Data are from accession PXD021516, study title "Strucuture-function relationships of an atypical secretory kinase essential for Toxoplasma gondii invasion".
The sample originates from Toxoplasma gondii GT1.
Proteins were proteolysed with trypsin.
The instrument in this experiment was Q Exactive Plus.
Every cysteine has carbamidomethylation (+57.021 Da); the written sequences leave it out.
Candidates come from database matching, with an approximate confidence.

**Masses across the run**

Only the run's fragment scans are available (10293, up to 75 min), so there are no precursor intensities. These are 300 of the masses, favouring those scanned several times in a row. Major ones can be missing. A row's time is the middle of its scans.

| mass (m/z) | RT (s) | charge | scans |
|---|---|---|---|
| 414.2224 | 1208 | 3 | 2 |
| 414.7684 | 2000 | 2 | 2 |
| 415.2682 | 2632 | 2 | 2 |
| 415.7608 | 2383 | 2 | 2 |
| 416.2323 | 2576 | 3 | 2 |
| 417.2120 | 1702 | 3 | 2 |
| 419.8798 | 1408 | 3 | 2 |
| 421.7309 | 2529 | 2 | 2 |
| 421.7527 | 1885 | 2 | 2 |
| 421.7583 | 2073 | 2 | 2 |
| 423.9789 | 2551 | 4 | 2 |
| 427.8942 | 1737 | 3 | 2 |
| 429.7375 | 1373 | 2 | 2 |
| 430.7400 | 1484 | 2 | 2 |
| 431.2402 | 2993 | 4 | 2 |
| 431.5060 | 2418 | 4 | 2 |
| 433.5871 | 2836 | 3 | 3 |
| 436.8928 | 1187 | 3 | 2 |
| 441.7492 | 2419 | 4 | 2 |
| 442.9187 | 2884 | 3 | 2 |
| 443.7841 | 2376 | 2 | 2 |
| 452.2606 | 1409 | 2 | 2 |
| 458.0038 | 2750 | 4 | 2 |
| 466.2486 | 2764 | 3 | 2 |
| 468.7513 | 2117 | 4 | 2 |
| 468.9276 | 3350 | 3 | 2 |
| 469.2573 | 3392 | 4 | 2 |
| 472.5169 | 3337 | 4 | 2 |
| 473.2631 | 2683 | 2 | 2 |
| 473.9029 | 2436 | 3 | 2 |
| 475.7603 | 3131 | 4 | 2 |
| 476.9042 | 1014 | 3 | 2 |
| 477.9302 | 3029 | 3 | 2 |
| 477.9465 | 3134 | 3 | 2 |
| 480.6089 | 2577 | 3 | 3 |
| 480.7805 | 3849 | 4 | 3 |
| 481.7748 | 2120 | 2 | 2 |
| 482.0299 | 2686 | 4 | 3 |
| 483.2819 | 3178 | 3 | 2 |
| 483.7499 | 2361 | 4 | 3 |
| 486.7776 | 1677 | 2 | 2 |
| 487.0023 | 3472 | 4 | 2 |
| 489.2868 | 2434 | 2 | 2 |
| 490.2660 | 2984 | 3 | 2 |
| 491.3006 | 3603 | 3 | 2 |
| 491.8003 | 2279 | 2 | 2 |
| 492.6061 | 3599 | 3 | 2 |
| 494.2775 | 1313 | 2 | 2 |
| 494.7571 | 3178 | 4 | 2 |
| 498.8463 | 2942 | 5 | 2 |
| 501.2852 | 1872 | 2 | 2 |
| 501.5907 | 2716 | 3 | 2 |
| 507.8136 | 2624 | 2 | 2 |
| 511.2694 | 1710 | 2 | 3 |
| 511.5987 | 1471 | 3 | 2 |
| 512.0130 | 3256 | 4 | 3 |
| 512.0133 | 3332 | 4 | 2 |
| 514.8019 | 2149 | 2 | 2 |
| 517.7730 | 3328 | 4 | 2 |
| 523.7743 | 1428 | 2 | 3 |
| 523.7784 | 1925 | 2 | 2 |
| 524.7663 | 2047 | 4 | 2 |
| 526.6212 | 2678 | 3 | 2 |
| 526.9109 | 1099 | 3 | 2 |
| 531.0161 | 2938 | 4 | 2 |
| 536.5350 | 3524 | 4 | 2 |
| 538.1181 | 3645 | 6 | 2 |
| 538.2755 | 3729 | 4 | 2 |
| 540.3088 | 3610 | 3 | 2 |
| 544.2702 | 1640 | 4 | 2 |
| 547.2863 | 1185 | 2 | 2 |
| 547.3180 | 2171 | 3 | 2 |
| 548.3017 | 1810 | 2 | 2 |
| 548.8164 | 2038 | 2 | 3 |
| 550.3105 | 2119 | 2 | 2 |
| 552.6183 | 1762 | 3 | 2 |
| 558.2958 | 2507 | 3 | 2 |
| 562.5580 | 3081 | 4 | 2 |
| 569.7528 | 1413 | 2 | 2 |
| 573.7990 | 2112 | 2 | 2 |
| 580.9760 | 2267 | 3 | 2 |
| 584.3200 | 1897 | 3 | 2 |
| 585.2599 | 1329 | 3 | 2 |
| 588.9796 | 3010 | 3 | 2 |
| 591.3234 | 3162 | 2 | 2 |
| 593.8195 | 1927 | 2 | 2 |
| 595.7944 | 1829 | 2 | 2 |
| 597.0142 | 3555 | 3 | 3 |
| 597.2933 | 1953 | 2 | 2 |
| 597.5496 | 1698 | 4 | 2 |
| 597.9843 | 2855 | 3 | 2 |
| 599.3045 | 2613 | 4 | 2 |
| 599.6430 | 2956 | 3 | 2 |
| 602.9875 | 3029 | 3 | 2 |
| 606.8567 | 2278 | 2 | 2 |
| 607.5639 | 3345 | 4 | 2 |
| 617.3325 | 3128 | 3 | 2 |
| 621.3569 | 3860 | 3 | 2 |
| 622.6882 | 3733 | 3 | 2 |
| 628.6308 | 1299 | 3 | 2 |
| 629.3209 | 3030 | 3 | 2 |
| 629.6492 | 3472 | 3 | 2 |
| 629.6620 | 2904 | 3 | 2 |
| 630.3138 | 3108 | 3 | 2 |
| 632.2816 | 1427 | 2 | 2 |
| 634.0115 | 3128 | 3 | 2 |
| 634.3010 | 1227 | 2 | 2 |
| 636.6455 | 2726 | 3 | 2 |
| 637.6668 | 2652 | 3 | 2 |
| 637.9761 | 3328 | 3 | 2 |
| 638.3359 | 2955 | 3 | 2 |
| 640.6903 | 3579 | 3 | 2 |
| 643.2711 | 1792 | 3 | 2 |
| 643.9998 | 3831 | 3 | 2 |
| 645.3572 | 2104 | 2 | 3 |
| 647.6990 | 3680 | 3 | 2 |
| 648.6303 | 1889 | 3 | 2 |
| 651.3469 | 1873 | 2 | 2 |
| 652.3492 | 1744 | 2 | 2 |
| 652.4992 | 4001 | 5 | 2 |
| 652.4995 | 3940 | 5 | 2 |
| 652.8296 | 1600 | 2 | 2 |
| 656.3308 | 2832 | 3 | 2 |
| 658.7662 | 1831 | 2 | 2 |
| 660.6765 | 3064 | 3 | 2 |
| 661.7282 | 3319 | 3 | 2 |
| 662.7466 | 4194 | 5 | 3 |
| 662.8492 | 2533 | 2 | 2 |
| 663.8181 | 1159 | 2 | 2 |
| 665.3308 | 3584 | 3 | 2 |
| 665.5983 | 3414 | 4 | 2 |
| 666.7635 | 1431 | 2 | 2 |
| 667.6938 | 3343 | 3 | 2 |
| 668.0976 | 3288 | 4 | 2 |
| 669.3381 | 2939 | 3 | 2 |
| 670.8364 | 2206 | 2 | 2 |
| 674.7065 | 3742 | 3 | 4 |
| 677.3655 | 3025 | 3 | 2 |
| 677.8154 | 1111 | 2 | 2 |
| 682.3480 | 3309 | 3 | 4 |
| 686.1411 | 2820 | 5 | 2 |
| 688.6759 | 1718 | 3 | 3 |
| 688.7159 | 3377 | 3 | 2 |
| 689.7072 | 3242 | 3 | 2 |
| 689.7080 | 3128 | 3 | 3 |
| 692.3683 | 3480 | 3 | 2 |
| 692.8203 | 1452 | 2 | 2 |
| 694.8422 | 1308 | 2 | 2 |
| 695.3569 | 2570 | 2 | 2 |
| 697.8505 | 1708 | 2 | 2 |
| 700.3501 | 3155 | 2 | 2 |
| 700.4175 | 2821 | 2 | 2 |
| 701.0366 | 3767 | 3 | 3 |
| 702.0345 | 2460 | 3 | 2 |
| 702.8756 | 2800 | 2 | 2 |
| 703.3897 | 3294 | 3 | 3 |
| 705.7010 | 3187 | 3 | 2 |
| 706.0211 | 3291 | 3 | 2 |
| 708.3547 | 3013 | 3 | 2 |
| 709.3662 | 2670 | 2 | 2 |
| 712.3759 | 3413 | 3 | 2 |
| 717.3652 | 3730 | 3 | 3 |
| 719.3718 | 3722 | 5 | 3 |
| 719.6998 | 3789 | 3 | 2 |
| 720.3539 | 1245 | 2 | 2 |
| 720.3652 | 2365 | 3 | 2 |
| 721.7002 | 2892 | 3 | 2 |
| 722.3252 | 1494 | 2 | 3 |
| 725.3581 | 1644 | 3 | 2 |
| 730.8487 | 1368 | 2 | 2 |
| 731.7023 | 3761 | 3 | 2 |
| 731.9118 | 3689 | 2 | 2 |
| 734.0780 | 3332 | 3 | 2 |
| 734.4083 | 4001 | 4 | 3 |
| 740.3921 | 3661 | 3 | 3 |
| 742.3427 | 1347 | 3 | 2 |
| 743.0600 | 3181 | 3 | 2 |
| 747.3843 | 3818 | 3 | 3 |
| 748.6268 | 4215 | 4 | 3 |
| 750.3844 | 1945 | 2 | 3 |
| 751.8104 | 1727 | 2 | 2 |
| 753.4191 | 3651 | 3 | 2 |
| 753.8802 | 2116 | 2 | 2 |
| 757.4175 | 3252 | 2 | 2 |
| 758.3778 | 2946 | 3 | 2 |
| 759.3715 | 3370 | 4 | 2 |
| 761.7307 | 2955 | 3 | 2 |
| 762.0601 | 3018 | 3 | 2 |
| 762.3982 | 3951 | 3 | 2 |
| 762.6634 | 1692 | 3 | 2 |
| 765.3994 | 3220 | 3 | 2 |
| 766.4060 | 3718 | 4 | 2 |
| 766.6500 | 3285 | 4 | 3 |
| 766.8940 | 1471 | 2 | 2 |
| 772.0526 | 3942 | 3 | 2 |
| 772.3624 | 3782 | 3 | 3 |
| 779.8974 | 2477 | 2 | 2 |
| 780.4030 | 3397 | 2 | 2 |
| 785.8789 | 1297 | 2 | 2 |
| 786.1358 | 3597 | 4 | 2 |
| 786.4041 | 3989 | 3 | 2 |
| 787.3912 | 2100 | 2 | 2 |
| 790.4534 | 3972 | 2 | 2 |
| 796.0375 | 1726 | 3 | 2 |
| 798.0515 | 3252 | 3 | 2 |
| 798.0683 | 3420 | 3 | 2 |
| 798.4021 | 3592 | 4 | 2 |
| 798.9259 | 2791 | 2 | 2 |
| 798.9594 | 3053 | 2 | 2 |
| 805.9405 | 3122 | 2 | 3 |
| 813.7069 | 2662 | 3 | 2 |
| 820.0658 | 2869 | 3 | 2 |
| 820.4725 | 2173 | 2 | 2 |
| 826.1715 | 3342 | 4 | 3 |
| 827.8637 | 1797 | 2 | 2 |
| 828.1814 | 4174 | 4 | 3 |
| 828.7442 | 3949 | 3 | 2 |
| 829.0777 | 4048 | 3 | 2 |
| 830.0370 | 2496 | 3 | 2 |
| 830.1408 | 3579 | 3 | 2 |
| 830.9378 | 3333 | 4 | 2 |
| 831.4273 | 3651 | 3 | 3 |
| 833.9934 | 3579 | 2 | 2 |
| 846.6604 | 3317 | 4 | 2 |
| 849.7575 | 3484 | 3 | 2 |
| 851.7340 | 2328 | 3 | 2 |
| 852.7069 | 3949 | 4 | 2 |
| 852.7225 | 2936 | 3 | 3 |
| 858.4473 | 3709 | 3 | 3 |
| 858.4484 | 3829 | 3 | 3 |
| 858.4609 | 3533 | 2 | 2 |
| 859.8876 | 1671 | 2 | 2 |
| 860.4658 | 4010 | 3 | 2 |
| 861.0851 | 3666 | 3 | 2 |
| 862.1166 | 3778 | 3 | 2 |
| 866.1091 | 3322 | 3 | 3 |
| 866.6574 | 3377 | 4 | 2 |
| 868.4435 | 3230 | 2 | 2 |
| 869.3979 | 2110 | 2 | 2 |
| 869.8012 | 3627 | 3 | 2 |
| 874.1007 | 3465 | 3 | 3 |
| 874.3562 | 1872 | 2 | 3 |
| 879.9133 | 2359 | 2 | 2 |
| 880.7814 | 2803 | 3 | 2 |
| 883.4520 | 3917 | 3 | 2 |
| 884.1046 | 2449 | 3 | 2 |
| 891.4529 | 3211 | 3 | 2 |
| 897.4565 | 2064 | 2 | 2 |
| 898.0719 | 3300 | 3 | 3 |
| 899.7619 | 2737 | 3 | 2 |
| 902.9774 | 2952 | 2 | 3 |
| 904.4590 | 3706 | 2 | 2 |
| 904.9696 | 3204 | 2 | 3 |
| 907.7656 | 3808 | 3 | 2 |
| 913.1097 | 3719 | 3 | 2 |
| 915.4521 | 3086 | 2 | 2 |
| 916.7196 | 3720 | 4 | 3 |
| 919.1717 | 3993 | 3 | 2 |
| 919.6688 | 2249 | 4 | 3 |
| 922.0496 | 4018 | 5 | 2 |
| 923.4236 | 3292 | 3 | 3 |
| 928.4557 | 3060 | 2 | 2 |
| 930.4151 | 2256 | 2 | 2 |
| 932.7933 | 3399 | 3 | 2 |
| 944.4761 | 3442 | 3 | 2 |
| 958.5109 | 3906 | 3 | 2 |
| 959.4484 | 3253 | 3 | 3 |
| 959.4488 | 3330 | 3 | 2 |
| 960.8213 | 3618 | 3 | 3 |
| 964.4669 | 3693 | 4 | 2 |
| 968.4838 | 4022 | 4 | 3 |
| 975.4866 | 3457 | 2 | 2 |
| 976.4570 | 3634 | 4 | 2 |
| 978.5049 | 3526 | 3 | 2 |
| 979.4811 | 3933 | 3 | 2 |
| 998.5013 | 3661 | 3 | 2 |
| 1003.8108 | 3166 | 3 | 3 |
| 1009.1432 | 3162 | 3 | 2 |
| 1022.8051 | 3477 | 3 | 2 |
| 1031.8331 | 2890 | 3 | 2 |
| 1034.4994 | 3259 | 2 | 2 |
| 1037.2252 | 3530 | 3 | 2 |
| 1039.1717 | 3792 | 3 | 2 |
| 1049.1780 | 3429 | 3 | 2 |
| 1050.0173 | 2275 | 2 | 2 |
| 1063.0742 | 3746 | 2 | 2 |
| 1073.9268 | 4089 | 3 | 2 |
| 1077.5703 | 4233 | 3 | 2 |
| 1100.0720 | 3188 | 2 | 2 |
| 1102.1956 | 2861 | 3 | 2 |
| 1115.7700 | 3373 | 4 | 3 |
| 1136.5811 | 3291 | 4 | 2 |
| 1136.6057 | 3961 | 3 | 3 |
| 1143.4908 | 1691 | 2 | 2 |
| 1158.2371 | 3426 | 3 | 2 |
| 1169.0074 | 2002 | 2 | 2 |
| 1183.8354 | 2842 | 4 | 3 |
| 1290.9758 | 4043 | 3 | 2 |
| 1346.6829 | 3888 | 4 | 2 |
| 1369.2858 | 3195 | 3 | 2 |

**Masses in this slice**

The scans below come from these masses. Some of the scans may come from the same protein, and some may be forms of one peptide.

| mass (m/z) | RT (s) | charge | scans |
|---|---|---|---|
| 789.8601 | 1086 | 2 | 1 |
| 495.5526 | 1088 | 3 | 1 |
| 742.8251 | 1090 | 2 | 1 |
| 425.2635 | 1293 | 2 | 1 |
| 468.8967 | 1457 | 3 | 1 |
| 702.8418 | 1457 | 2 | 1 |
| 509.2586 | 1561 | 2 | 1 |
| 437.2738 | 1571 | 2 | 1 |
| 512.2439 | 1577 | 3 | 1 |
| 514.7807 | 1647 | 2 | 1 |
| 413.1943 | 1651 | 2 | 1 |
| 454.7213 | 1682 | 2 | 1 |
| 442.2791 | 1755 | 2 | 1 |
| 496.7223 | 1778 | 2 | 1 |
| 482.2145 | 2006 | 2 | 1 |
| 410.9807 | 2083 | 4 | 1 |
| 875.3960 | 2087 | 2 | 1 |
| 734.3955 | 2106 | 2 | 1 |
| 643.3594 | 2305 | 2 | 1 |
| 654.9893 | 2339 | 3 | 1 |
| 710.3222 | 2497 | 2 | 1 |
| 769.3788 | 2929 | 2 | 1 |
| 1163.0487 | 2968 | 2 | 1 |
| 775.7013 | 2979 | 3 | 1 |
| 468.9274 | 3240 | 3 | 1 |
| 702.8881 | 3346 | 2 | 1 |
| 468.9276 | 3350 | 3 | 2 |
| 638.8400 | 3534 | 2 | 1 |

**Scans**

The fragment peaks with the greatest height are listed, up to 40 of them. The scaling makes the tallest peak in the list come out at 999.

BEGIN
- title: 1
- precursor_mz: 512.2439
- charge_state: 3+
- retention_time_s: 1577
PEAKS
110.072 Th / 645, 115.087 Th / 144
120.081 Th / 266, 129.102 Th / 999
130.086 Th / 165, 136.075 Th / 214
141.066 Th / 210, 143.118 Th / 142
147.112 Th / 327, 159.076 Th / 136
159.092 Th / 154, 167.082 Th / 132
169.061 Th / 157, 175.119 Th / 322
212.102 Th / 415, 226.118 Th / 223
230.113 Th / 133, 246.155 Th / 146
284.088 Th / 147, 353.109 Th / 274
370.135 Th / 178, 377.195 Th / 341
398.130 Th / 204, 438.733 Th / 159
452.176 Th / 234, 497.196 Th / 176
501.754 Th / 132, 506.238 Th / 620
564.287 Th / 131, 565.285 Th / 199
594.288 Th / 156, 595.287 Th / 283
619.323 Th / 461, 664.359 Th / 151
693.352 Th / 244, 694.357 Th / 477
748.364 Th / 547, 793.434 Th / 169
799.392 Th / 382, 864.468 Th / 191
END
Ranked matches:
- EGDNVGSKEIEMAR: confident
Source protein: Putative heat shock protein 90 (TGGT1_244560, S7VTT7)
Labelled peaks: y4 = 506.238; y6 = 748.364; y5 = 619.323; y3 = 377.195; y1 = 175.119; b4-H2O = 398.130; b5-H2O = 497.196; y7++ = 438.733; b2-H2O = 169.061; b3-H2O = 284.088; y2 = 246.155; a2 = 159.076; y9-H2O++ = 501.754

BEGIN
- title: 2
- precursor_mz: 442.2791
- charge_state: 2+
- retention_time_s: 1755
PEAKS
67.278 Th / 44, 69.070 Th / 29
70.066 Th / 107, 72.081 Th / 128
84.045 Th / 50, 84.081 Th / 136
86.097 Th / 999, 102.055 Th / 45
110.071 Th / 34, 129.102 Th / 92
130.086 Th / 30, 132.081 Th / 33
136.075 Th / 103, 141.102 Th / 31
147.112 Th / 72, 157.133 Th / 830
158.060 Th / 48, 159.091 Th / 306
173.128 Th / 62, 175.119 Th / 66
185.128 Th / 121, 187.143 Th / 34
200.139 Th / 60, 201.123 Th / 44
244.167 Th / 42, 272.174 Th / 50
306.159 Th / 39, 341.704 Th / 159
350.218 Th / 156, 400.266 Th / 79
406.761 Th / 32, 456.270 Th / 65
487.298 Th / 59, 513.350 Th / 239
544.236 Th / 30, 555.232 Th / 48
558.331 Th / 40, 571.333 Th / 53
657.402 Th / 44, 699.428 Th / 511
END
Ranked matches:
- AIWLRPK: confident
Source protein: Putative heat shock protein 90 (TGGT1_244560, S7VTT7)
Labelled peaks: imm(L/I) = 86.097; a2 = 157.133; y5 = 699.428; imm(W) = 159.091; y4 = 513.350; y5-NH3++ = 341.704; y5++ = 350.218; imm(K-NH3) = 84.081; b2 = 185.128; imm(P) = 70.066; y1-H2O = 129.102; y3 = 400.266; y1 = 147.112; int WLR = 456.270; y2 = 244.167; y6++ = 406.761; y1-NH3 = 130.086

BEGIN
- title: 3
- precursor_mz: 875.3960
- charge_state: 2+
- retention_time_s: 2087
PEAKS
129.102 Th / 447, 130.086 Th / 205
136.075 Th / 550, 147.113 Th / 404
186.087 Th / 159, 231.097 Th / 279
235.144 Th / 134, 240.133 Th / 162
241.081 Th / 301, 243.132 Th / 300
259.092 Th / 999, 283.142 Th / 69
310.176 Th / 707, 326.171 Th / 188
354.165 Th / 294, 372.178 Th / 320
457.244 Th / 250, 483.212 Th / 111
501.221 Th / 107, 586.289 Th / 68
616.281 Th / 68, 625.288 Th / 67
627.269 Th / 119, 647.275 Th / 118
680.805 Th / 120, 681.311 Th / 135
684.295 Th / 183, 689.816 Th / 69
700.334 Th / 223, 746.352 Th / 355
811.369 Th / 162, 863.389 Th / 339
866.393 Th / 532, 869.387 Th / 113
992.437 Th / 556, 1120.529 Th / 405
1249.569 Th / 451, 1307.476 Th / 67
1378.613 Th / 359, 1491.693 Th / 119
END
Ranked matches:
- EEIEEKEYNEFYK: confident
Source protein: Putative heat shock protein 90 (TGGT1_244560, S7VTT7)
Labelled peaks: b2 = 259.092; y2 = 310.176; y7 = 992.437; imm(Y) = 136.075; precursor-H2O++ = 866.393; y9 = 1249.569; y1-H2O = 129.102; y8 = 1120.529; y1 = 147.113; y10 = 1378.613; y11++ = 746.352; y6 = 863.389; b3 = 372.178; b2-H2O = 241.081; int EI = 243.132; b3-H2O = 354.165; a2 = 231.097; y3 = 457.244; y5 = 700.334; y1-NH3 = 130.086; y10-H2O++ 13C = 681.311; y10-H2O++ = 680.805; y11 = 1491.693; b10++ = 647.275; b7-H2O = 869.387; b4-H2O = 483.212; b4 = 501.221; y10++ = 689.816; y9-H2O++ = 616.281; y4 = 586.289; y9++ = 625.288

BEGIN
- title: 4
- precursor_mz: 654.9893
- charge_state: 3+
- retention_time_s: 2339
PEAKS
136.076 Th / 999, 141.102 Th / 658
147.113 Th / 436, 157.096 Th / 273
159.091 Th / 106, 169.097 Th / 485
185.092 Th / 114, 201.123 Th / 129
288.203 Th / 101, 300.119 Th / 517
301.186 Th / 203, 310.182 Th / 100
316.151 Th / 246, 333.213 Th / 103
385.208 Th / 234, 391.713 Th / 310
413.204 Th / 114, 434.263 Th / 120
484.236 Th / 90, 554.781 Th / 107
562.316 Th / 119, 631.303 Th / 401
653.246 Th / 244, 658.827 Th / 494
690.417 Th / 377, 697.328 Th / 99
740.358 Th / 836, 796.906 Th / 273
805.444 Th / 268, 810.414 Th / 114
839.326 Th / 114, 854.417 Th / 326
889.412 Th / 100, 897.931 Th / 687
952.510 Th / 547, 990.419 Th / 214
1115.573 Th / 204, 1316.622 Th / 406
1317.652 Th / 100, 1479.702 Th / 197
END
Ranked matches:
- APSDIYSNYFDKQTSVK: confident
Source protein: Putative heat shock protein 90 (TGGT1_244560, S7VTT7)
Labelled peaks: imm(Y) = 136.076; y12++ = 740.358; y15++ = 897.931; a2 = 141.102; y8 = 952.510; int PSD = 300.119; y11++ = 658.827; b2 = 169.097; y1 = 147.113; y16+++ = 631.303; y6 = 690.417; y14++ = 854.417; int PS-CO = 157.096; y13++ = 796.906; y7 = 805.444; int SDI = 316.151; y9 = 1115.573; y12 = 1479.702; y4 = 434.263; y5 = 562.316; int PSDI = 413.204; int PS = 185.092; y3 = 333.213; y15-NH3++ = 889.412; b5 = 484.236

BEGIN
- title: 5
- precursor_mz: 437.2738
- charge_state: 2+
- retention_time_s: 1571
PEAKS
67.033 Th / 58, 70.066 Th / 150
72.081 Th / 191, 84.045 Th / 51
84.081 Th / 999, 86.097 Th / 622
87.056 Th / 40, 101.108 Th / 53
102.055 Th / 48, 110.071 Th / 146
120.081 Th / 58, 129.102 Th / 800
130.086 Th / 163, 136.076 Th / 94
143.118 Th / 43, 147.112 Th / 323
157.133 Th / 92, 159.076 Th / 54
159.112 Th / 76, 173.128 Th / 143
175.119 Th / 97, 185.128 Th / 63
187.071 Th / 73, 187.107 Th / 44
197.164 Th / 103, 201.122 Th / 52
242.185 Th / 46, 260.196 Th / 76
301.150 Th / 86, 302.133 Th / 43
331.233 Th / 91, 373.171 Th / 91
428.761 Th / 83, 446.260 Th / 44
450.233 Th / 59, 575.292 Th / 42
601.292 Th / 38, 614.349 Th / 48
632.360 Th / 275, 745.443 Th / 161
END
Ranked matches:
- KLSVDALK: confident
Source protein: Putative heat shock protein 90 (TGGT1_244560, S7VTT7)
Labelled peaks: imm(K-NH3) = 84.081; y1-H2O = 129.102; imm(L/I) = 86.097; y1 = 147.112; y6 = 632.360; imm(V) = 72.081; y1-NH3 = 130.086; y7 = 745.443; int SVDA = 373.171; y3 = 331.233; precursor-NH3++ = 428.761; y2 = 260.196; a1 = 101.108; b6 = 614.349; b2 = 242.185; y4 = 446.260; int SVD = 302.133

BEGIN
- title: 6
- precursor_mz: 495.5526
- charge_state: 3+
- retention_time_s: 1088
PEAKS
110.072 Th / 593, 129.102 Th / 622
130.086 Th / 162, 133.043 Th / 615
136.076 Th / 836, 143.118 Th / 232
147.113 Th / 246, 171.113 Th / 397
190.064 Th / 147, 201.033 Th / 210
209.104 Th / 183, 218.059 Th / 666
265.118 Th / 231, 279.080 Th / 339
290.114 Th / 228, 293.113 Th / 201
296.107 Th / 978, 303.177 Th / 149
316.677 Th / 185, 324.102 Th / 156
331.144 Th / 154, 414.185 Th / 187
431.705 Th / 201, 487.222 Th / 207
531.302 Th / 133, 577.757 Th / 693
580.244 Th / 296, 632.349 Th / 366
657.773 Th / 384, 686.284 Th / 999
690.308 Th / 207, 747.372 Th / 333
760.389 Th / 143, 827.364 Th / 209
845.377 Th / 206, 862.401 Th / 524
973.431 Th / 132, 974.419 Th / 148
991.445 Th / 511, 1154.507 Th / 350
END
Ranked matches:
- LGCYEDDTNRNK: confident
Source protein: Putative heat shock protein 90 (TGGT1_244560, S7VTT7)
Labelled peaks: y11++ = 686.284; int CY-CO = 296.107; imm(Y) = 136.076; y9++ = 577.757; int GC = 218.059; y1-H2O = 129.102; imm(C(cam)) = 133.043; y7 = 862.401; y8 = 991.445; b2 = 171.113; y10++ = 657.773; y5 = 632.349; y9 = 1154.507; y6 = 747.372; y1 = 147.113; a2 = 143.118; int YE-CO = 265.118; y8-H2O++ = 487.222; y7-NH3 = 845.377; y7++ = 431.705; int YE = 293.113; y5++ = 316.677; y1-NH3 = 130.086; int CY = 324.102; b3 = 331.144; y8-NH3 = 974.419; int GC-CO = 190.064; y4 = 531.302; y8-H2O = 973.431

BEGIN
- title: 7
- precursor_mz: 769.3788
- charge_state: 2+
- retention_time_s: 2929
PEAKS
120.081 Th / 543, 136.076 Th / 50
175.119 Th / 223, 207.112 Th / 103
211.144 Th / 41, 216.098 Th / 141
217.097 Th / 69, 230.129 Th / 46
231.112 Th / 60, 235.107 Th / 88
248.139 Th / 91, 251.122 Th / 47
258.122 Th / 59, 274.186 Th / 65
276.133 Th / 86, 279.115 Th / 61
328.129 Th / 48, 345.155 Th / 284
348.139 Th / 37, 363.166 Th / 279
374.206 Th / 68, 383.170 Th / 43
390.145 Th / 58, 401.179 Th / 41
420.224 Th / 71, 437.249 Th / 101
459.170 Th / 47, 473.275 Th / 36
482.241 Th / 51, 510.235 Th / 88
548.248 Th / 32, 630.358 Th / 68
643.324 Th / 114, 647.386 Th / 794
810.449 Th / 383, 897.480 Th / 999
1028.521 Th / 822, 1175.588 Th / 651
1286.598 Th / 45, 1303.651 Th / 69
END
Ranked matches:
- FSQFMSYPIYVR: confident
Source protein: Putative heat shock protein 90 (TGGT1_244560, S7VTT7)
Labelled peaks: y7 = 897.480; y8 = 1028.521; y5 = 647.386; y9 = 1175.588; imm(F) = 120.081; y6 = 810.449; b3-H2O = 345.155; b3 = 363.166; y1 = 175.119; int SQ = 216.098; y10-H2O++ = 643.324; a2 = 207.112; y3 = 437.249; int QF-CO = 248.139; b2 = 235.107; b4 = 510.235; int QF = 276.133; y3-NH3 = 420.224; y10 = 1303.651; b2-H2O = 217.097; y5-NH3 = 630.358; int YPI = 374.206; y2 = 274.186; int FM = 279.115; a4 = 482.241; imm(Y) = 136.076; int FM-CO = 251.122; int PI = 211.144; int PIYV = 473.275

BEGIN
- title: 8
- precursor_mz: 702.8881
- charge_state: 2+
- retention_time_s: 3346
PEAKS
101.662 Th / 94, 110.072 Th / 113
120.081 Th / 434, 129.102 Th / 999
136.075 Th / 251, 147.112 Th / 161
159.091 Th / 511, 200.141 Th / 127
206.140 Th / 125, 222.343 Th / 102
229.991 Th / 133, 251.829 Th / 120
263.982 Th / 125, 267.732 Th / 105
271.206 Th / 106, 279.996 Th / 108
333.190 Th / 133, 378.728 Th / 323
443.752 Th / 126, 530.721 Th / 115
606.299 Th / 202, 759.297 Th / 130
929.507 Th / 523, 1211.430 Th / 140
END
Ranked matches:
- KAFEPLLSWWK: confident
Source protein: Putative heat shock protein 90 (TGGT1_244560, S7VTT7)
Labelled peaks: y1-H2O = 129.102; imm(W) = 159.091; imm(F) = 120.081; y4 = 606.299; y1 = 147.112; y2 = 333.190; b2 = 200.141; b8++ = 443.752

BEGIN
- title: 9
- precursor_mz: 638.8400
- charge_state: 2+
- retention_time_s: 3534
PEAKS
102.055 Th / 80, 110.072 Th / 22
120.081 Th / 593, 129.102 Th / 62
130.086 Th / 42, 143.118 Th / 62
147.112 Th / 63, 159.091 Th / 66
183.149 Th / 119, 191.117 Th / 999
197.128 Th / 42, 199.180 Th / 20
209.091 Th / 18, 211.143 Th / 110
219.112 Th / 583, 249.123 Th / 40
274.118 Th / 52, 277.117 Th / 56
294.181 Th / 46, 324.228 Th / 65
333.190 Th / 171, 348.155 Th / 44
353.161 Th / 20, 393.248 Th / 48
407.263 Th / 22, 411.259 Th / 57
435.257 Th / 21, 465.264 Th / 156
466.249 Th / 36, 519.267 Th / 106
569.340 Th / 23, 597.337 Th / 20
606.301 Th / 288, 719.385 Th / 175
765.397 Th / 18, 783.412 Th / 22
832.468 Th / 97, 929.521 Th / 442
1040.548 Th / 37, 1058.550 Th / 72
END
Against scan 8, the neutral mass is about 128.10 Da lighter. Recurring here: scan 8's y1, y2 and y4.
Ranked matches:
- AFEPLLSWWK: confident
Source protein: Putative heat shock protein 90 (TGGT1_244560, S7VTT7)
Labelled peaks: a2 = 191.117; imm(F) = 120.081; b2 = 219.112; y7 = 929.521; y4 = 606.301; y5 = 719.385; y2 = 333.190; y7++ = 465.264; int PL-CO = 183.149; int PL = 211.143; y3 = 519.267; y6 = 832.468; imm(E) = 102.055; imm(W) = 159.091; int PLL = 324.228; y1 = 147.112; y1-H2O = 129.102; int PLLS = 411.259; int FE = 277.117; int SW = 274.118; b3 = 348.155; y1-NH3 = 130.086; int FE-CO = 249.123; y8-H2O = 1040.548; int PLLSWW = 783.412; int PLLSW = 597.337

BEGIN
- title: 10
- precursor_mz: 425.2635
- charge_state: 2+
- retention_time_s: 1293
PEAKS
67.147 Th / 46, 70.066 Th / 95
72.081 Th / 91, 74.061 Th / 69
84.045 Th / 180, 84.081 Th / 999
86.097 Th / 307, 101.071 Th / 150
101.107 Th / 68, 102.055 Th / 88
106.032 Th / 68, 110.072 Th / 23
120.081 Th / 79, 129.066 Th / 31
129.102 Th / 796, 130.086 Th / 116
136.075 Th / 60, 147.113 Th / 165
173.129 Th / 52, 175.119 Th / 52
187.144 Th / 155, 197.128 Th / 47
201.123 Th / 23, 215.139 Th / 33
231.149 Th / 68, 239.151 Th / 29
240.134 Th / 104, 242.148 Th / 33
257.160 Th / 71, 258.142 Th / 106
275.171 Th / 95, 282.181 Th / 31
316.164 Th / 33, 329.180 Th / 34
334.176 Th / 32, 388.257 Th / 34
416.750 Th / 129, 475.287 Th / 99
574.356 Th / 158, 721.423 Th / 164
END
Ranked matches:
- KFVSIQK: confident
Source protein: Putative heat shock protein 90 (TGGT1_244560, S7VTT7)
Labelled peaks: imm(K-NH3) = 84.081; y1-H2O = 129.102; imm(L/I) = 86.097; imm(Q-NH3) = 84.045; y1 = 147.113; y6 = 721.423; y5 = 574.356; imm(Q) = 101.071; precursor-NH3++ = 416.750; y1-NH3 = 130.086; y2-NH3 = 258.142; y4 = 475.287; y2 = 275.171; imm(V) = 72.081; imm(F) = 120.081; y2-H2O = 257.160; a1 = 101.107; y3 = 388.257; int SIQ = 329.180; int FVS-H2O = 316.164; int FVS = 334.176

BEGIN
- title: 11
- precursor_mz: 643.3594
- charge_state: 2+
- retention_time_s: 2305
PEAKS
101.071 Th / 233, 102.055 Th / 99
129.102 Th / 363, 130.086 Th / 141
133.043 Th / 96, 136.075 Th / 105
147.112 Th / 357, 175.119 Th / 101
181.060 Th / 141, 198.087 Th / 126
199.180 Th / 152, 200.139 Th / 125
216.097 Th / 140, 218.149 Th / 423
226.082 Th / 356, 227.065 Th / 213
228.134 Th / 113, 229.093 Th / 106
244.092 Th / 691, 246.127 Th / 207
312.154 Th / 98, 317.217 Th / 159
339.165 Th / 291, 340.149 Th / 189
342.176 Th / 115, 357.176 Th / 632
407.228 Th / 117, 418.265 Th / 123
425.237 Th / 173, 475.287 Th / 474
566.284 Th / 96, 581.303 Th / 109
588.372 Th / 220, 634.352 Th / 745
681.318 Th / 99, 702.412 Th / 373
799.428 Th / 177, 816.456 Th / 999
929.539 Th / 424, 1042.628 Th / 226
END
Ranked matches:
- QDLINNLGTVAK: confident
Source protein: Putative heat shock protein 90 (TGGT1_244560, S7VTT7)
Labelled peaks: y8 = 816.456; precursor-H2O++ = 634.352; b2 = 244.092; b3 = 357.176; y5 = 475.287; y9 = 929.539; y2 = 218.149; y7 = 702.412; y1-H2O = 129.102; y1 = 147.112; b2-H2O = 226.082; b3-H2O = 339.165; a1 = 101.071; y10 = 1042.628; y6 = 588.372; b2-NH3 = 227.065; b3-NH3 = 340.149; y8-NH3 = 799.428; y3 = 317.217; y1-NH3 = 130.086; a2 = 216.097; y2-H2O = 200.139; y4 = 418.265; int INN = 342.176; int IN = 228.134; int NN = 229.093; b6-NH3 = 681.318

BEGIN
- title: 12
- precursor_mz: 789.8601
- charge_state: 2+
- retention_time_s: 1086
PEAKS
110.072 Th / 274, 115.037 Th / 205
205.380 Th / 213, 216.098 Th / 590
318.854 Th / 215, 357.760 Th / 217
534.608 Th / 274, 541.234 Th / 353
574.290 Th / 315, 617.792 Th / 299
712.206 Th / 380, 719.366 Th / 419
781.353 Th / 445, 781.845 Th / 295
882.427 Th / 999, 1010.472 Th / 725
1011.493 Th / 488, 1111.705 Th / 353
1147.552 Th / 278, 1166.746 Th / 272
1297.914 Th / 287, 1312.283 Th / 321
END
Ranked matches:
- SQESHQYQTEVSR: confident
Source protein: Putative heat shock protein 90 (TGGT1_244560, S7VTT7)
Labelled peaks: y7 = 882.427; b2 = 216.098; precursor-NH3++ = 781.353; y6 = 719.366; y10++ = 617.792; y9 = 1147.552; imm(H) = 110.072

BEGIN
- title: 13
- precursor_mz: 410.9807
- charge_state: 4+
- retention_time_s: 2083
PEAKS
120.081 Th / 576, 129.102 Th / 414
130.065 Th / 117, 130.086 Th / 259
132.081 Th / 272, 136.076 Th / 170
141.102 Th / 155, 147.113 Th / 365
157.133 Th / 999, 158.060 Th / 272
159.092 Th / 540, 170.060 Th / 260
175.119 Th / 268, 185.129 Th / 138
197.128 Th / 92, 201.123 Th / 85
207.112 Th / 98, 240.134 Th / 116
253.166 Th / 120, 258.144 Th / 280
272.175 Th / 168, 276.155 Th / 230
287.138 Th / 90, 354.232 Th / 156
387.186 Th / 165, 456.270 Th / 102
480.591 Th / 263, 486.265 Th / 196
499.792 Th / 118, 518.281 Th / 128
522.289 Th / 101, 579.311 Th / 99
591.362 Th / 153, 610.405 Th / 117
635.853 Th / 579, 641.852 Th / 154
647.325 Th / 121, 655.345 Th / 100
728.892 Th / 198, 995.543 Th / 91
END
Relative to scan 2, this peptide measures about 757.35 Da heavier. Shared peaks include scan 2's b2 and y1. Shifted by that mass, divided by the ion's charge: that scan's y5++ to 728.892 (y11++ here).
Ranked matches:
- AIWLRPKEEIEEK: confident
Source protein: Putative heat shock protein 90 (TGGT1_244560, S7VTT7)
Labelled peaks: a2 = 157.133; y10++ = 635.853; imm(W) = 159.092; y1-H2O = 129.102; y1 = 147.113; y2-H2O = 258.144; y1-NH3 = 130.086; y2 = 276.155; y11++ = 728.892; y11+++ = 486.265; y3-H2O = 387.186; b2 = 185.129; y4 = 518.281; y5 = 647.325; int WLR = 456.270; y9++ = 579.311

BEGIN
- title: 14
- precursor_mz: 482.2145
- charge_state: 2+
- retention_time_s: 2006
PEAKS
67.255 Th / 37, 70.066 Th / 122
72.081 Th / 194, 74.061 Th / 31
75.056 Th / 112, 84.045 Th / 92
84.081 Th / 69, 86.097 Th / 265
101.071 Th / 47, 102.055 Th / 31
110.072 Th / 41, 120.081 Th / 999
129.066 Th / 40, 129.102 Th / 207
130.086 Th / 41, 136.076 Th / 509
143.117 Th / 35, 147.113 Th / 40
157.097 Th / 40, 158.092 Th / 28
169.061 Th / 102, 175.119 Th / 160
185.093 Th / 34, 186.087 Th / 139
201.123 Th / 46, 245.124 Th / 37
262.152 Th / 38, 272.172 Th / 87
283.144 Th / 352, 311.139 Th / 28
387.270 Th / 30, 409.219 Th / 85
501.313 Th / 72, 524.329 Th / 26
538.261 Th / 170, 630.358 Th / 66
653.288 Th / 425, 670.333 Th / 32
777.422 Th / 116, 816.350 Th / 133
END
Ranked matches:
- FYDEFSR: confident
Source protein: Putative heat shock protein 90 (TGGT1_244560, S7VTT7)
Labelled peaks: imm(F) = 120.081; imm(Y) = 136.076; y5 = 653.288; a2 = 283.144; y4 = 538.261; y1 = 175.119; y6 = 816.350; imm(E-H2O) = 84.045; y3 = 409.219; y2 = 262.152; y2-NH3 = 245.124; imm(E) = 102.055; y1-NH3 = 158.092; b2 = 311.139

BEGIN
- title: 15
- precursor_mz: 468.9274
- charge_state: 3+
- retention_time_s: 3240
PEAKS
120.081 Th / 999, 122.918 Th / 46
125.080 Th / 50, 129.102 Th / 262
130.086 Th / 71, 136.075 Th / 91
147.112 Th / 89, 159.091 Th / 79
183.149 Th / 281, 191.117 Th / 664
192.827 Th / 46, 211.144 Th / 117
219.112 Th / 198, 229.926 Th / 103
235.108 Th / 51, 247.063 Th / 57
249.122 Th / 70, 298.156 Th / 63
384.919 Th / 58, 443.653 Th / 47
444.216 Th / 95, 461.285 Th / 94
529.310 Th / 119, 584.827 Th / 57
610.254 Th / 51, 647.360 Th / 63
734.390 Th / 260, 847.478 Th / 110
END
Relative to scan 9, the neutral mass is about 128.09 Da heavier. The peaks in common include scan 9's b2 and y1. Moved by the same mass, divided by the ion's charge: scan 9's y2 to 461.285 (y3 here), y3 to 647.360 (y4 here), y4 to 734.390 (y5 here), y5 to 847.478 (y6 here), y7++ to 529.310 (y8++ here).
Ranked matches:
- AFEPLLSWWKK: confident
Source protein: Putative heat shock protein 90 (TGGT1_244560, S7VTT7)
Labelled peaks: imm(F) = 120.081; a2 = 191.117; int PL-CO = 183.149; y1-H2O = 129.102; y5 = 734.390; b2 = 219.112; y8++ = 529.310; int PL = 211.144; y6 = 847.478; y3 = 461.285; y1 = 147.112; imm(W) = 159.091; y1-NH3 = 130.086; y4 = 647.360; y9-H2O++ = 584.827

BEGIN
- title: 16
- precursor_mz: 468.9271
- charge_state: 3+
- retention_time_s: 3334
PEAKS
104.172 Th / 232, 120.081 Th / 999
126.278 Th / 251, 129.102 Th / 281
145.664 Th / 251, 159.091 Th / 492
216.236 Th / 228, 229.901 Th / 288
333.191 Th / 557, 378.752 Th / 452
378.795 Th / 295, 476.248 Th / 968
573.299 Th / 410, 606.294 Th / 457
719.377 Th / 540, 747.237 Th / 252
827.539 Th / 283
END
Against scan 9, the neutral mass is about 128.09 Da heavier. The peaks in common include that scan's y2, y4 and y5. Moved by the same mass: that scan's b3 to 476.248 (b4 here).
Ranked matches:
- KAFEPLLSWWK: confident
Source protein: Putative heat shock protein 90 (TGGT1_244560, S7VTT7)
Labelled peaks: imm(F) = 120.081; b4 = 476.248; y2 = 333.191; y5 = 719.377; imm(W) = 159.091; y4 = 606.294; b5 = 573.299; y1-H2O = 129.102

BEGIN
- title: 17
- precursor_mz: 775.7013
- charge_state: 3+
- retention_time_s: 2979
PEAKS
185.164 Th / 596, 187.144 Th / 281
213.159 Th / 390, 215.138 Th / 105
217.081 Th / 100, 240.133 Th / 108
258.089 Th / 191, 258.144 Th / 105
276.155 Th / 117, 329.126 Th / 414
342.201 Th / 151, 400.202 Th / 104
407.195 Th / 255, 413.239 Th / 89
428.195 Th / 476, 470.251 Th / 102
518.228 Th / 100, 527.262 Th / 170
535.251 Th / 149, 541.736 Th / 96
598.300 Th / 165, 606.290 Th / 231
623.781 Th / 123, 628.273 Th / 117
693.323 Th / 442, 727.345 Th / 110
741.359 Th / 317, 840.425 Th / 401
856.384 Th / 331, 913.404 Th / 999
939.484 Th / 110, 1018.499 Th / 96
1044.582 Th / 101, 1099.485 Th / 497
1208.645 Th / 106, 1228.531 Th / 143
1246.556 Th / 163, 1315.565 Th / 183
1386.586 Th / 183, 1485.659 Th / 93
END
Ranked matches:
- LVEAPCAVVASEWGYSAQMEK: confident
Source protein: Putative heat shock protein 90 (TGGT1_244560, S7VTT7)
Labelled peaks: y8 = 913.404; a2 = 185.164; y9 = 1099.485; int PCAV = 428.195; y6 = 693.323; int APC = 329.126; b8 = 840.425; b2 = 213.159; y7 = 856.384; b7 = 741.359; y3 = 407.195; y5 = 606.290; int PC = 258.089; y11 = 1315.565; y12 = 1386.586; int PCAVV = 527.262; int PCAVVA = 598.300; b3 = 342.201; y4 = 535.251; y10 = 1228.531; y2 = 276.155; y2-H2O = 258.144; y4-NH3 = 518.228; int SE = 217.081; y9-NH3++ = 541.736; y13 = 1485.659; b4 = 413.239

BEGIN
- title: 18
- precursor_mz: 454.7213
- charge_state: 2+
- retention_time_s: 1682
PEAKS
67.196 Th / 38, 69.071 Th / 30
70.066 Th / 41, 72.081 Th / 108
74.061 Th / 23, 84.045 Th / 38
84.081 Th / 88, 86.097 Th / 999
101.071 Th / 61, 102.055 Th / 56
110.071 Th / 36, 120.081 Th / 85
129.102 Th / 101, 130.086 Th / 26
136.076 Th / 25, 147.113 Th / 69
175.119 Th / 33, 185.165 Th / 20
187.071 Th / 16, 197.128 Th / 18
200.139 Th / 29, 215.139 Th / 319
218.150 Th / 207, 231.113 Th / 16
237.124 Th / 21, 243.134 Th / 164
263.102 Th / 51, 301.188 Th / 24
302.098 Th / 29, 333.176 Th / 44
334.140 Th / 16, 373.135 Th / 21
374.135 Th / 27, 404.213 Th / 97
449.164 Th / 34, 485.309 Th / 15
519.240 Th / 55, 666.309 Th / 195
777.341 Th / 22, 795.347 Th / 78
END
Ranked matches:
- IEFDADAK: confident
Source protein: Putative heat shock protein 90 (TGGT1_244560, S7VTT7)
Labelled peaks: imm(L/I) = 86.097; a2 = 215.139; y2 = 218.150; y6 = 666.309; b2 = 243.134; y1-H2O = 129.102; y4 = 404.213; imm(K-NH3) = 84.081; imm(F) = 120.081; y7 = 795.347; y1 = 147.113; imm(E) = 102.055; y5 = 519.240; int FD = 263.102; y3 = 333.176; imm(E-H2O) = 84.045; int FDAD = 449.164; y2-H2O = 200.139; int DAD = 302.098; y1-NH3 = 130.086; y7-H2O = 777.341; int DADA = 373.135; int FDA = 334.140; int DA = 187.071

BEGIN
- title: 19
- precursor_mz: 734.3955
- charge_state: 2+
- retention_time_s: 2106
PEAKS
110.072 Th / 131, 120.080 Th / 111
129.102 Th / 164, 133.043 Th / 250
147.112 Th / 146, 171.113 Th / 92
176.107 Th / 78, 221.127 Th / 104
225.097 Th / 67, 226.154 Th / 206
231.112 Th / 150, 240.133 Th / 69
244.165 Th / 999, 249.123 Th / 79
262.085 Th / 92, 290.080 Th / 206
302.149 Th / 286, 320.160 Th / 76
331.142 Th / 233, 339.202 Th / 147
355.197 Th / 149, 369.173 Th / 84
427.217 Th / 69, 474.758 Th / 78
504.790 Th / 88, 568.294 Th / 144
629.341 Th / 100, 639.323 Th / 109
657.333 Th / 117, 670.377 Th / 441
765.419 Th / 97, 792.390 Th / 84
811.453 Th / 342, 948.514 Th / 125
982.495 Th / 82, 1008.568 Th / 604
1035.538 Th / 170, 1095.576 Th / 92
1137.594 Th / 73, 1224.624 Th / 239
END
Ranked matches:
- FTALSHPEVLEPK: confident
Source protein: Putative heat shock protein 90 (TGGT1_244560, S7VTT7)
Labelled peaks: y2 = 244.165; y7 = 811.453; b3-H2O = 302.149; b11 = 1224.624; y2-H2O = 226.154; y9 = 1035.538; y1-H2O = 129.102; b2-H2O = 231.112; y3-H2O = 355.197; y1 = 147.112; int PEVLE = 568.294; imm(H) = 110.072; y8 = 948.514; b6 = 657.333; imm(F) = 120.080; b6-H2O = 639.323; a2 = 221.127; a6 = 629.341; b10 = 1095.576; b9 = 982.495; b2 = 249.123; y8++ = 474.758; b3 = 320.160; int SH = 225.097

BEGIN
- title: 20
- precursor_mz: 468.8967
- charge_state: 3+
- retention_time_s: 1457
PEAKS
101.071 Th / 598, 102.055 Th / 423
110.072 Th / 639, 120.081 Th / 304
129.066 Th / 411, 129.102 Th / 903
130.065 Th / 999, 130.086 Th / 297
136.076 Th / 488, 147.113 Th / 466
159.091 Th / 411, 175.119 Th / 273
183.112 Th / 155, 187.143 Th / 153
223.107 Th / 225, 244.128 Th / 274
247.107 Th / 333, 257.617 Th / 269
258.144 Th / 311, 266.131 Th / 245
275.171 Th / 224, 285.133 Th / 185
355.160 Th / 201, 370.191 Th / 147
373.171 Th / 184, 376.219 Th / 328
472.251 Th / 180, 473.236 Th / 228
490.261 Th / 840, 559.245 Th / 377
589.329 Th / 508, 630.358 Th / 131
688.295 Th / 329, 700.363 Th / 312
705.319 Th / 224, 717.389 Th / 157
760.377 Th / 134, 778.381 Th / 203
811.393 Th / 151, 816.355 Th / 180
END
Ranked matches:
- KDEWEQVNTQK: confident
Source protein: Putative heat shock protein 90 (TGGT1_244560, S7VTT7)
Labelled peaks: y1-H2O = 129.102; y4 = 490.261; imm(Q) = 101.071; y5 = 589.329; y1 = 147.113; imm(E) = 102.055; imm(W) = 159.091; b4 = 559.245; b5 = 688.295; y3 = 376.219; y6-NH3 = 700.363; y2-NH3 = 258.144; y1-NH3 = 130.086; b2 = 244.128; y4-NH3 = 473.236; y2 = 275.171; b3-H2O = 355.160; b3 = 373.171; y4-H2O = 472.251; b6 = 816.355; y6 = 717.389

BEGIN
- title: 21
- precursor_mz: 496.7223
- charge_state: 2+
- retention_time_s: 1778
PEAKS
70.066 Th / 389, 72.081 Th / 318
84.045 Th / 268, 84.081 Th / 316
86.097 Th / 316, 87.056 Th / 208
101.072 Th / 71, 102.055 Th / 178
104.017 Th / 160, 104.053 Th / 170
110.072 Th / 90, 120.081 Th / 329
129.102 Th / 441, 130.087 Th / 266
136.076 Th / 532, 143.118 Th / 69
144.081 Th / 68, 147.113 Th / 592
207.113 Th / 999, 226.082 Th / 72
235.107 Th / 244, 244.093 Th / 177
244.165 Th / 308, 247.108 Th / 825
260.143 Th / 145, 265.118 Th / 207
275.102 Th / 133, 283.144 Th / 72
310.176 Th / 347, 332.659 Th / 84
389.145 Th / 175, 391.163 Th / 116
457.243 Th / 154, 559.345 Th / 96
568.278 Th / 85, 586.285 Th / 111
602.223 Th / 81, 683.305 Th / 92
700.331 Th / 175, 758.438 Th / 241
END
Compared with scan 3, this peptide measures about 757.35 Da lighter. Recurring here: that scan's y1, y2, y3, y4 and y5.
Ranked matches:
- EYNEFYK: confident
Source protein: Putative heat shock protein 90 (TGGT1_244560, S7VTT7)
Labelled peaks: y1 = 147.113; imm(Y) = 136.076; y1-H2O = 129.102; y2 = 310.176; imm(F) = 120.081; imm(K-NH3) = 84.081; imm(E-H2O) = 84.045; y1-NH3 = 130.087; imm(N) = 87.056; a2 = 265.118; a1 = 102.055; y5 = 700.331; b3-H2O = 389.145; y3 = 457.243; b2-H2O = 275.102; int NEF = 391.163; y4 = 586.285; y5-NH3 = 683.305; y4-H2O = 568.278

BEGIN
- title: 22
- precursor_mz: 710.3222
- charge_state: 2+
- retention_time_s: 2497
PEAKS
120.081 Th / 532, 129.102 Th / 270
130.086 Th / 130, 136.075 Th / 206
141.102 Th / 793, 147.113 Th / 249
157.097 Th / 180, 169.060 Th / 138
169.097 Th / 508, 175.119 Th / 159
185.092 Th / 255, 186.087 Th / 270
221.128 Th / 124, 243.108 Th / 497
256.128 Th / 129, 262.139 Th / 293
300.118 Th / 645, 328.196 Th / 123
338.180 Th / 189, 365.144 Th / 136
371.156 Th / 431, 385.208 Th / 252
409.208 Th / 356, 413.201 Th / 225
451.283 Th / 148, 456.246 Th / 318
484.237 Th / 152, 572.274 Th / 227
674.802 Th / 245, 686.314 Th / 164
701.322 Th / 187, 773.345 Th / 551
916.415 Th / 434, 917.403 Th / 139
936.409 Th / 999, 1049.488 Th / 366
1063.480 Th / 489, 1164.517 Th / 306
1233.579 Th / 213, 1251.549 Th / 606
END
Relative to scan 4, the neutral mass is about 543.32 Da lighter. Recurring here: that scan's b2, b5 and y1.
Ranked matches:
- APSDIYSNYFDK: confident
Source protein: Putative heat shock protein 90 (TGGT1_244560, S7VTT7)
Labelled peaks: y7 = 936.409; a2 = 141.102; int PSD = 300.118; y10 = 1251.549; y6 = 773.345; imm(F) = 120.081; b2 = 169.097; b4 = 371.156; y8 = 1049.488; y3 = 409.208; a5 = 456.246; y9 = 1164.517; y2 = 262.139; y1-H2O = 129.102; int PS = 185.092; y1 = 147.113; y11++ = 674.802; y4 = 572.274; int PSDI = 413.201; imm(Y) = 136.075; precursor-H2O++ = 701.322; int PS-CO = 157.097; y5 = 686.314; b5 = 484.237; int YSN = 365.144; y1-NH3 = 130.086; b3 = 256.128

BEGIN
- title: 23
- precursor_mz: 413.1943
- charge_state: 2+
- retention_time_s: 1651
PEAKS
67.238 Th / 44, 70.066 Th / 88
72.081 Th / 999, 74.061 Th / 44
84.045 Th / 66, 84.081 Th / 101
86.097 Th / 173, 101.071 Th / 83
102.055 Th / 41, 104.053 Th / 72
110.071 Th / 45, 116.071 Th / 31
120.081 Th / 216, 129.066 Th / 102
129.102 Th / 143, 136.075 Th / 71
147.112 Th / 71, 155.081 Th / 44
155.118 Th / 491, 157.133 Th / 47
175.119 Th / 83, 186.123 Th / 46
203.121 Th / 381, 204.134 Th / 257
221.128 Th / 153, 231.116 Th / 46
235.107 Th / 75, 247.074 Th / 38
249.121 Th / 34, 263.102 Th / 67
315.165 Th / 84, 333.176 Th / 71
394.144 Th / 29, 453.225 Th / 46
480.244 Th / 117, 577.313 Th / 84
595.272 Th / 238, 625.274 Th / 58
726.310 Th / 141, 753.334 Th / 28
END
Ranked matches:
- VMDFEGK: confident
Source protein: Putative heat shock protein 90 (TGGT1_244560, S7VTT7)
Labelled peaks: imm(V) = 72.081; a2 = 203.121; y2 = 204.134; y5 = 595.272; imm(F) = 120.081; y1-H2O = 129.102; y6 = 726.310; y4 = 480.244; imm(K-NH3) = 84.081; y3-H2O = 315.165; int DF-CO = 235.107; imm(M) = 104.053; y1 = 147.112; y3 = 333.176; int DF = 263.102; imm(E-H2O) = 84.045; y2-H2O = 186.123; b2 = 231.116; imm(E) = 102.055; int MD = 247.074; int MDF = 394.144

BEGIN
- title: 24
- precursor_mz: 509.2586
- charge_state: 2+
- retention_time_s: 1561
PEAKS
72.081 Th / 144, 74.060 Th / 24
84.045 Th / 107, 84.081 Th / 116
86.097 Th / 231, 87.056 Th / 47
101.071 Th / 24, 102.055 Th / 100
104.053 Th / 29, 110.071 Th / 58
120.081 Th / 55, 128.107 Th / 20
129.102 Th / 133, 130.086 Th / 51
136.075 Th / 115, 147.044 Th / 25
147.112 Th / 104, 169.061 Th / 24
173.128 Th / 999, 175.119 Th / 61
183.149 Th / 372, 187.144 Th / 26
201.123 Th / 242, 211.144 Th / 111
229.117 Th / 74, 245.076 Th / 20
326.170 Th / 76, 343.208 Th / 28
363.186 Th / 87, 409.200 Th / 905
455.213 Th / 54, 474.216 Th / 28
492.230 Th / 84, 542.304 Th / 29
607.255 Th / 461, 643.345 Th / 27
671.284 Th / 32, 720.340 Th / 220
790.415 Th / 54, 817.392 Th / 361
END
Ranked matches:
- SLPIDESEK: confident
Source protein: Putative heat shock protein 90 (TGGT1_244560, S7VTT7)
Labelled peaks: a2 = 173.128; y7++ = 409.200; y5 = 607.255; int LP-CO = 183.149; y7 = 817.392; b2 = 201.123; imm(L/I) = 86.097; y6 = 720.340; y1-H2O = 129.102; imm(K-NH3) = 84.081; int LP = 211.144; imm(E-H2O) = 84.045; y1 = 147.112; imm(E) = 102.055; y3 = 363.186; y4 = 492.230; int PID = 326.170; int ID = 229.117; int PIDE = 455.213; y1-NH3 = 130.086; int PIDESE = 671.284; y4-H2O = 474.216; int DE = 245.076

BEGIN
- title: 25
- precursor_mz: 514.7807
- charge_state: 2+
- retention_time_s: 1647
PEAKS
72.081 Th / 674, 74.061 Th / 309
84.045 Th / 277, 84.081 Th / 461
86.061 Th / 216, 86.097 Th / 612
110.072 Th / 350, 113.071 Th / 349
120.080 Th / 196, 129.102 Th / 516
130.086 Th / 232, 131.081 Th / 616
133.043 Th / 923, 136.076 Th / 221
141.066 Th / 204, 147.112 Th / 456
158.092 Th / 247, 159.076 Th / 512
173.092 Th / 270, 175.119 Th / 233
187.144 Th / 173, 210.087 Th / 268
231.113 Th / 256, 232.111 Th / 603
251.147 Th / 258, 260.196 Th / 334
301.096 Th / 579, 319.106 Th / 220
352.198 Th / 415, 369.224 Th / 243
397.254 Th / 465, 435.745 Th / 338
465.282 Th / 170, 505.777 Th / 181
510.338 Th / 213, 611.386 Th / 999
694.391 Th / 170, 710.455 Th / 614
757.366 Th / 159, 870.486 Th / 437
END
Ranked matches:
- GTCVTLHLK: confident
Source protein: Putative heat shock protein 90 (TGGT1_244560, S7VTT7)
Labelled peaks: y5 = 611.386; imm(C(cam)) = 133.043; imm(V) = 72.081; a2 = 131.081; y6 = 710.455; imm(L/I) = 86.097; b3-H2O = 301.096; y1-H2O = 129.102; b2 = 159.076; y3 = 397.254; imm(K-NH3) = 84.081; y1 = 147.112; y7 = 870.486; int TLH = 352.198; imm(H) = 110.072; y7++ = 435.745; y2 = 260.196; imm(T) = 74.061; int LH = 251.147; y1-NH3 = 130.086; b3 = 319.106; y4 = 510.338; b2-H2O = 141.066; precursor-H2O++ = 505.777; int TLHL = 465.282

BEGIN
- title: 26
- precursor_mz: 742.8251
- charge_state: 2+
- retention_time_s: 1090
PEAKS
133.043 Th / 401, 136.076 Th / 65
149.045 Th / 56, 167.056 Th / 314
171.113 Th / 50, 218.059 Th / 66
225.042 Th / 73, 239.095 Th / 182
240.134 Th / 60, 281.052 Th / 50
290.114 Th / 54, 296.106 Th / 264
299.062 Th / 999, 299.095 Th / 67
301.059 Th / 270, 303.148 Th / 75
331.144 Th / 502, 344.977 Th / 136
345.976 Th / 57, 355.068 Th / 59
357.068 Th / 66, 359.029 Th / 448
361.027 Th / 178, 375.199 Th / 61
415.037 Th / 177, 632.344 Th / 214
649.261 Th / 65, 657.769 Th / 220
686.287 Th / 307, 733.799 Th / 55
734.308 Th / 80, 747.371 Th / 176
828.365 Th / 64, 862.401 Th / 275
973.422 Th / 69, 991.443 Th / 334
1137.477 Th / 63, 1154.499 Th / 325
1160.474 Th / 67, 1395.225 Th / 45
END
The same neutral mass as scan 6, at another charge and at about the same time. The peaks in common include that scan's b3, y5, y6, y7, y8, y9, y10++ and y11++.
Ranked matches:
- LGCYEDDTNRNK: confident
Source protein: Putative heat shock protein 90 (TGGT1_244560, S7VTT7)
Labelled peaks: b3 = 331.144; imm(C(cam)) = 133.043; y8 = 991.443; y9 = 1154.499; y11++ = 686.287; y7 = 862.401; y10++ = 657.769; y5 = 632.344; y6 = 747.371; precursor-NH3++ = 734.308; a3 = 303.148; y8-H2O = 973.422; imm(Y) = 136.076; y10-NH3++ = 649.261; y9-NH3 = 1137.477; b2 = 171.113

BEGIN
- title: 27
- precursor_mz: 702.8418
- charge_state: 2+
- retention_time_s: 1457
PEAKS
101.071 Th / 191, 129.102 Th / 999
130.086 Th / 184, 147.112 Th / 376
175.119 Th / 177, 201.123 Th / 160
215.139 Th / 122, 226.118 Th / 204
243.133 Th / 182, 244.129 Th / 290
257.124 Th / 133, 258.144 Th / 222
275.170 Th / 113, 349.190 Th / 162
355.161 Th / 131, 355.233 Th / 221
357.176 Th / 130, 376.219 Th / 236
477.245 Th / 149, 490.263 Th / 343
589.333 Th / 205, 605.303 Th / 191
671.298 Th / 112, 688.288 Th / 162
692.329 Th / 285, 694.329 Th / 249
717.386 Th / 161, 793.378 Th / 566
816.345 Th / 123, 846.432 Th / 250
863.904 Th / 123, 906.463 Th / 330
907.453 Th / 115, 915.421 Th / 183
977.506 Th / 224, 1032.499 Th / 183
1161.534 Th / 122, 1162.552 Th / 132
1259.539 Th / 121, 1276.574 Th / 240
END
Same neutral mass as scan 20, in a different charge state and at about the same time. Shared peaks include that scan's b5, b6, y1, y2, y3, y4, y5 and y6.
Ranked matches:
- KDEWEQVNTQK: confident
Source protein: Putative heat shock protein 90 (TGGT1_244560, S7VTT7)
Labelled peaks: y1-H2O = 129.102; y1 = 147.112; y4 = 490.263; b2 = 244.129; y7 = 846.432; precursor-NH3++ = 694.329; y10 = 1276.574; y3 = 376.219; y2-NH3 = 258.144; y5 = 589.333; b2-H2O = 226.118; imm(Q) = 101.071; y1-NH3 = 130.086; b7 = 915.421; y8 = 1032.499; b5 = 688.288; y6 = 717.386; b3-H2O = 355.161; int EQV = 357.176; b6 = 816.345; y9 = 1161.534; y10-NH3 = 1259.539; y2 = 275.170

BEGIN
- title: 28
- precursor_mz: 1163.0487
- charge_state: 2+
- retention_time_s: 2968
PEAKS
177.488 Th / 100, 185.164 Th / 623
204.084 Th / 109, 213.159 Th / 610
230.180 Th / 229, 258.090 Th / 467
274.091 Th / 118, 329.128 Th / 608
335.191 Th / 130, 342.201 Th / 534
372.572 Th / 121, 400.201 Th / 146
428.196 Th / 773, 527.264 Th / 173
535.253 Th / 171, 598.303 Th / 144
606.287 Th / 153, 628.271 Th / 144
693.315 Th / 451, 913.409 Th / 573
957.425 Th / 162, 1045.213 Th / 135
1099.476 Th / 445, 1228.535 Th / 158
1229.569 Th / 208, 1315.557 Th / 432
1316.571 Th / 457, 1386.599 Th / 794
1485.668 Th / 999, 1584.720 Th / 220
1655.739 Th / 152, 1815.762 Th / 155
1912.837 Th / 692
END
The same neutral mass as scan 17, at another charge and at about the same time. Recurring here: that scan's y5, y6, y8, y9, y10, y11, y12 and y13.
Ranked matches:
- LVEAPCAVVASEWGYSAQMEK: confident
Source protein: Putative heat shock protein 90 (TGGT1_244560, S7VTT7)
Labelled peaks: y13 = 1485.668; y12 = 1386.599; int PCAV = 428.196; y17 = 1912.837; a2 = 185.164; b2 = 213.159; int APC = 329.128; y8 = 913.409; b3 = 342.201; int PC = 258.090; y11 13C = 1316.571; y6 = 693.315; y9 = 1099.476; y11 = 1315.557; y14 = 1584.720; int PCAVV = 527.264; y4 = 535.253; y10 = 1228.535; y5 = 606.287; int PCAVVA = 598.303

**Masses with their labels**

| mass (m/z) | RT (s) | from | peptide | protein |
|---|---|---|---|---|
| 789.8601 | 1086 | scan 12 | SQESHQYQTEVSR | Putative heat shock protein 90 (S7VTT7) |
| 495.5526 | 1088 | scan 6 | LGCYEDDTNRNK | Putative heat shock protein 90 (S7VTT7) |
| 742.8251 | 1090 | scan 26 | LGCYEDDTNRNK | Putative heat shock protein 90 (S7VTT7) |
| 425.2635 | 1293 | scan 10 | KFVSIQK | Putative heat shock protein 90 (S7VTT7) |
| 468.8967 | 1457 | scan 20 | KDEWEQVNTQK | Putative heat shock protein 90 (S7VTT7) |
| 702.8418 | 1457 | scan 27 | KDEWEQVNTQK | Putative heat shock protein 90 (S7VTT7) |
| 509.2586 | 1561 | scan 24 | SLPIDESEK | Putative heat shock protein 90 (S7VTT7) |
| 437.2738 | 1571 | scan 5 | KLSVDALK | Putative heat shock protein 90 (S7VTT7) |
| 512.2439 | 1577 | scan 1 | EGDNVGSKEIEMAR | Putative heat shock protein 90 (S7VTT7) |
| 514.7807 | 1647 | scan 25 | GTCVTLHLK | Putative heat shock protein 90 (S7VTT7) |
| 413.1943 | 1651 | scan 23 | VMDFEGK | Putative heat shock protein 90 (S7VTT7) |
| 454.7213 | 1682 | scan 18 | IEFDADAK | Putative heat shock protein 90 (S7VTT7) |
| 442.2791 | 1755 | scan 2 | AIWLRPK | Putative heat shock protein 90 (S7VTT7) |
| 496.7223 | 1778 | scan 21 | EYNEFYK | Putative heat shock protein 90 (S7VTT7) |
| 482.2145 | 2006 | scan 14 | FYDEFSR | Putative heat shock protein 90 (S7VTT7) |
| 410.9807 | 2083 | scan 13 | AIWLRPKEEIEEK | Putative heat shock protein 90 (S7VTT7) |
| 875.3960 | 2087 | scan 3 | EEIEEKEYNEFYK | Putative heat shock protein 90 (S7VTT7) |
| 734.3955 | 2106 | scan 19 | FTALSHPEVLEPK | Putative heat shock protein 90 (S7VTT7) |
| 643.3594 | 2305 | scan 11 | QDLINNLGTVAK | Putative heat shock protein 90 (S7VTT7) |
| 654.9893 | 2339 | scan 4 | APSDIYSNYFDKQTSVK | Putative heat shock protein 90 (S7VTT7) |
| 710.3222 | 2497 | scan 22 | APSDIYSNYFDK | Putative heat shock protein 90 (S7VTT7) |
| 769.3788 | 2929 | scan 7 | FSQFMSYPIYVR | Putative heat shock protein 90 (S7VTT7) |
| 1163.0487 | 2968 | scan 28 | LVEAPCAVVASEWGYSAQMEK | Putative heat shock protein 90 (S7VTT7) |
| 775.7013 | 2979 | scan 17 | LVEAPCAVVASEWGYSAQMEK | Putative heat shock protein 90 (S7VTT7) |
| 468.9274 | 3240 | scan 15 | AFEPLLSWWKK | Putative heat shock protein 90 (S7VTT7) |
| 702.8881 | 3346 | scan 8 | KAFEPLLSWWK | Putative heat shock protein 90 (S7VTT7) |
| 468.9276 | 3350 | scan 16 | KAFEPLLSWWK | Putative heat shock protein 90 (S7VTT7) |
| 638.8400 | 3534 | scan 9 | AFEPLLSWWK | Putative heat shock protein 90 (S7VTT7) |

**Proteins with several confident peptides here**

- Scans 1, 2, 3, 4, 5, 6, 7, 8, 9, 10, 11, 12, 13, 14, 15, 16, 17, 18, 19, 20, 21, 22, 23, 24, 25, 26, 27 and 28: 24 peptides of Putative heat shock protein 90 (TGGT1_244560, S7VTT7). These scans cover residues 60-68, 84-96, 129-141, 148-155, 169-180, 252-260, 279-290, 353-383, 416-432, 496-503, 537-543, 547-558, 634-647, 667-678, 693-713 and 754-767 of its 853 residues.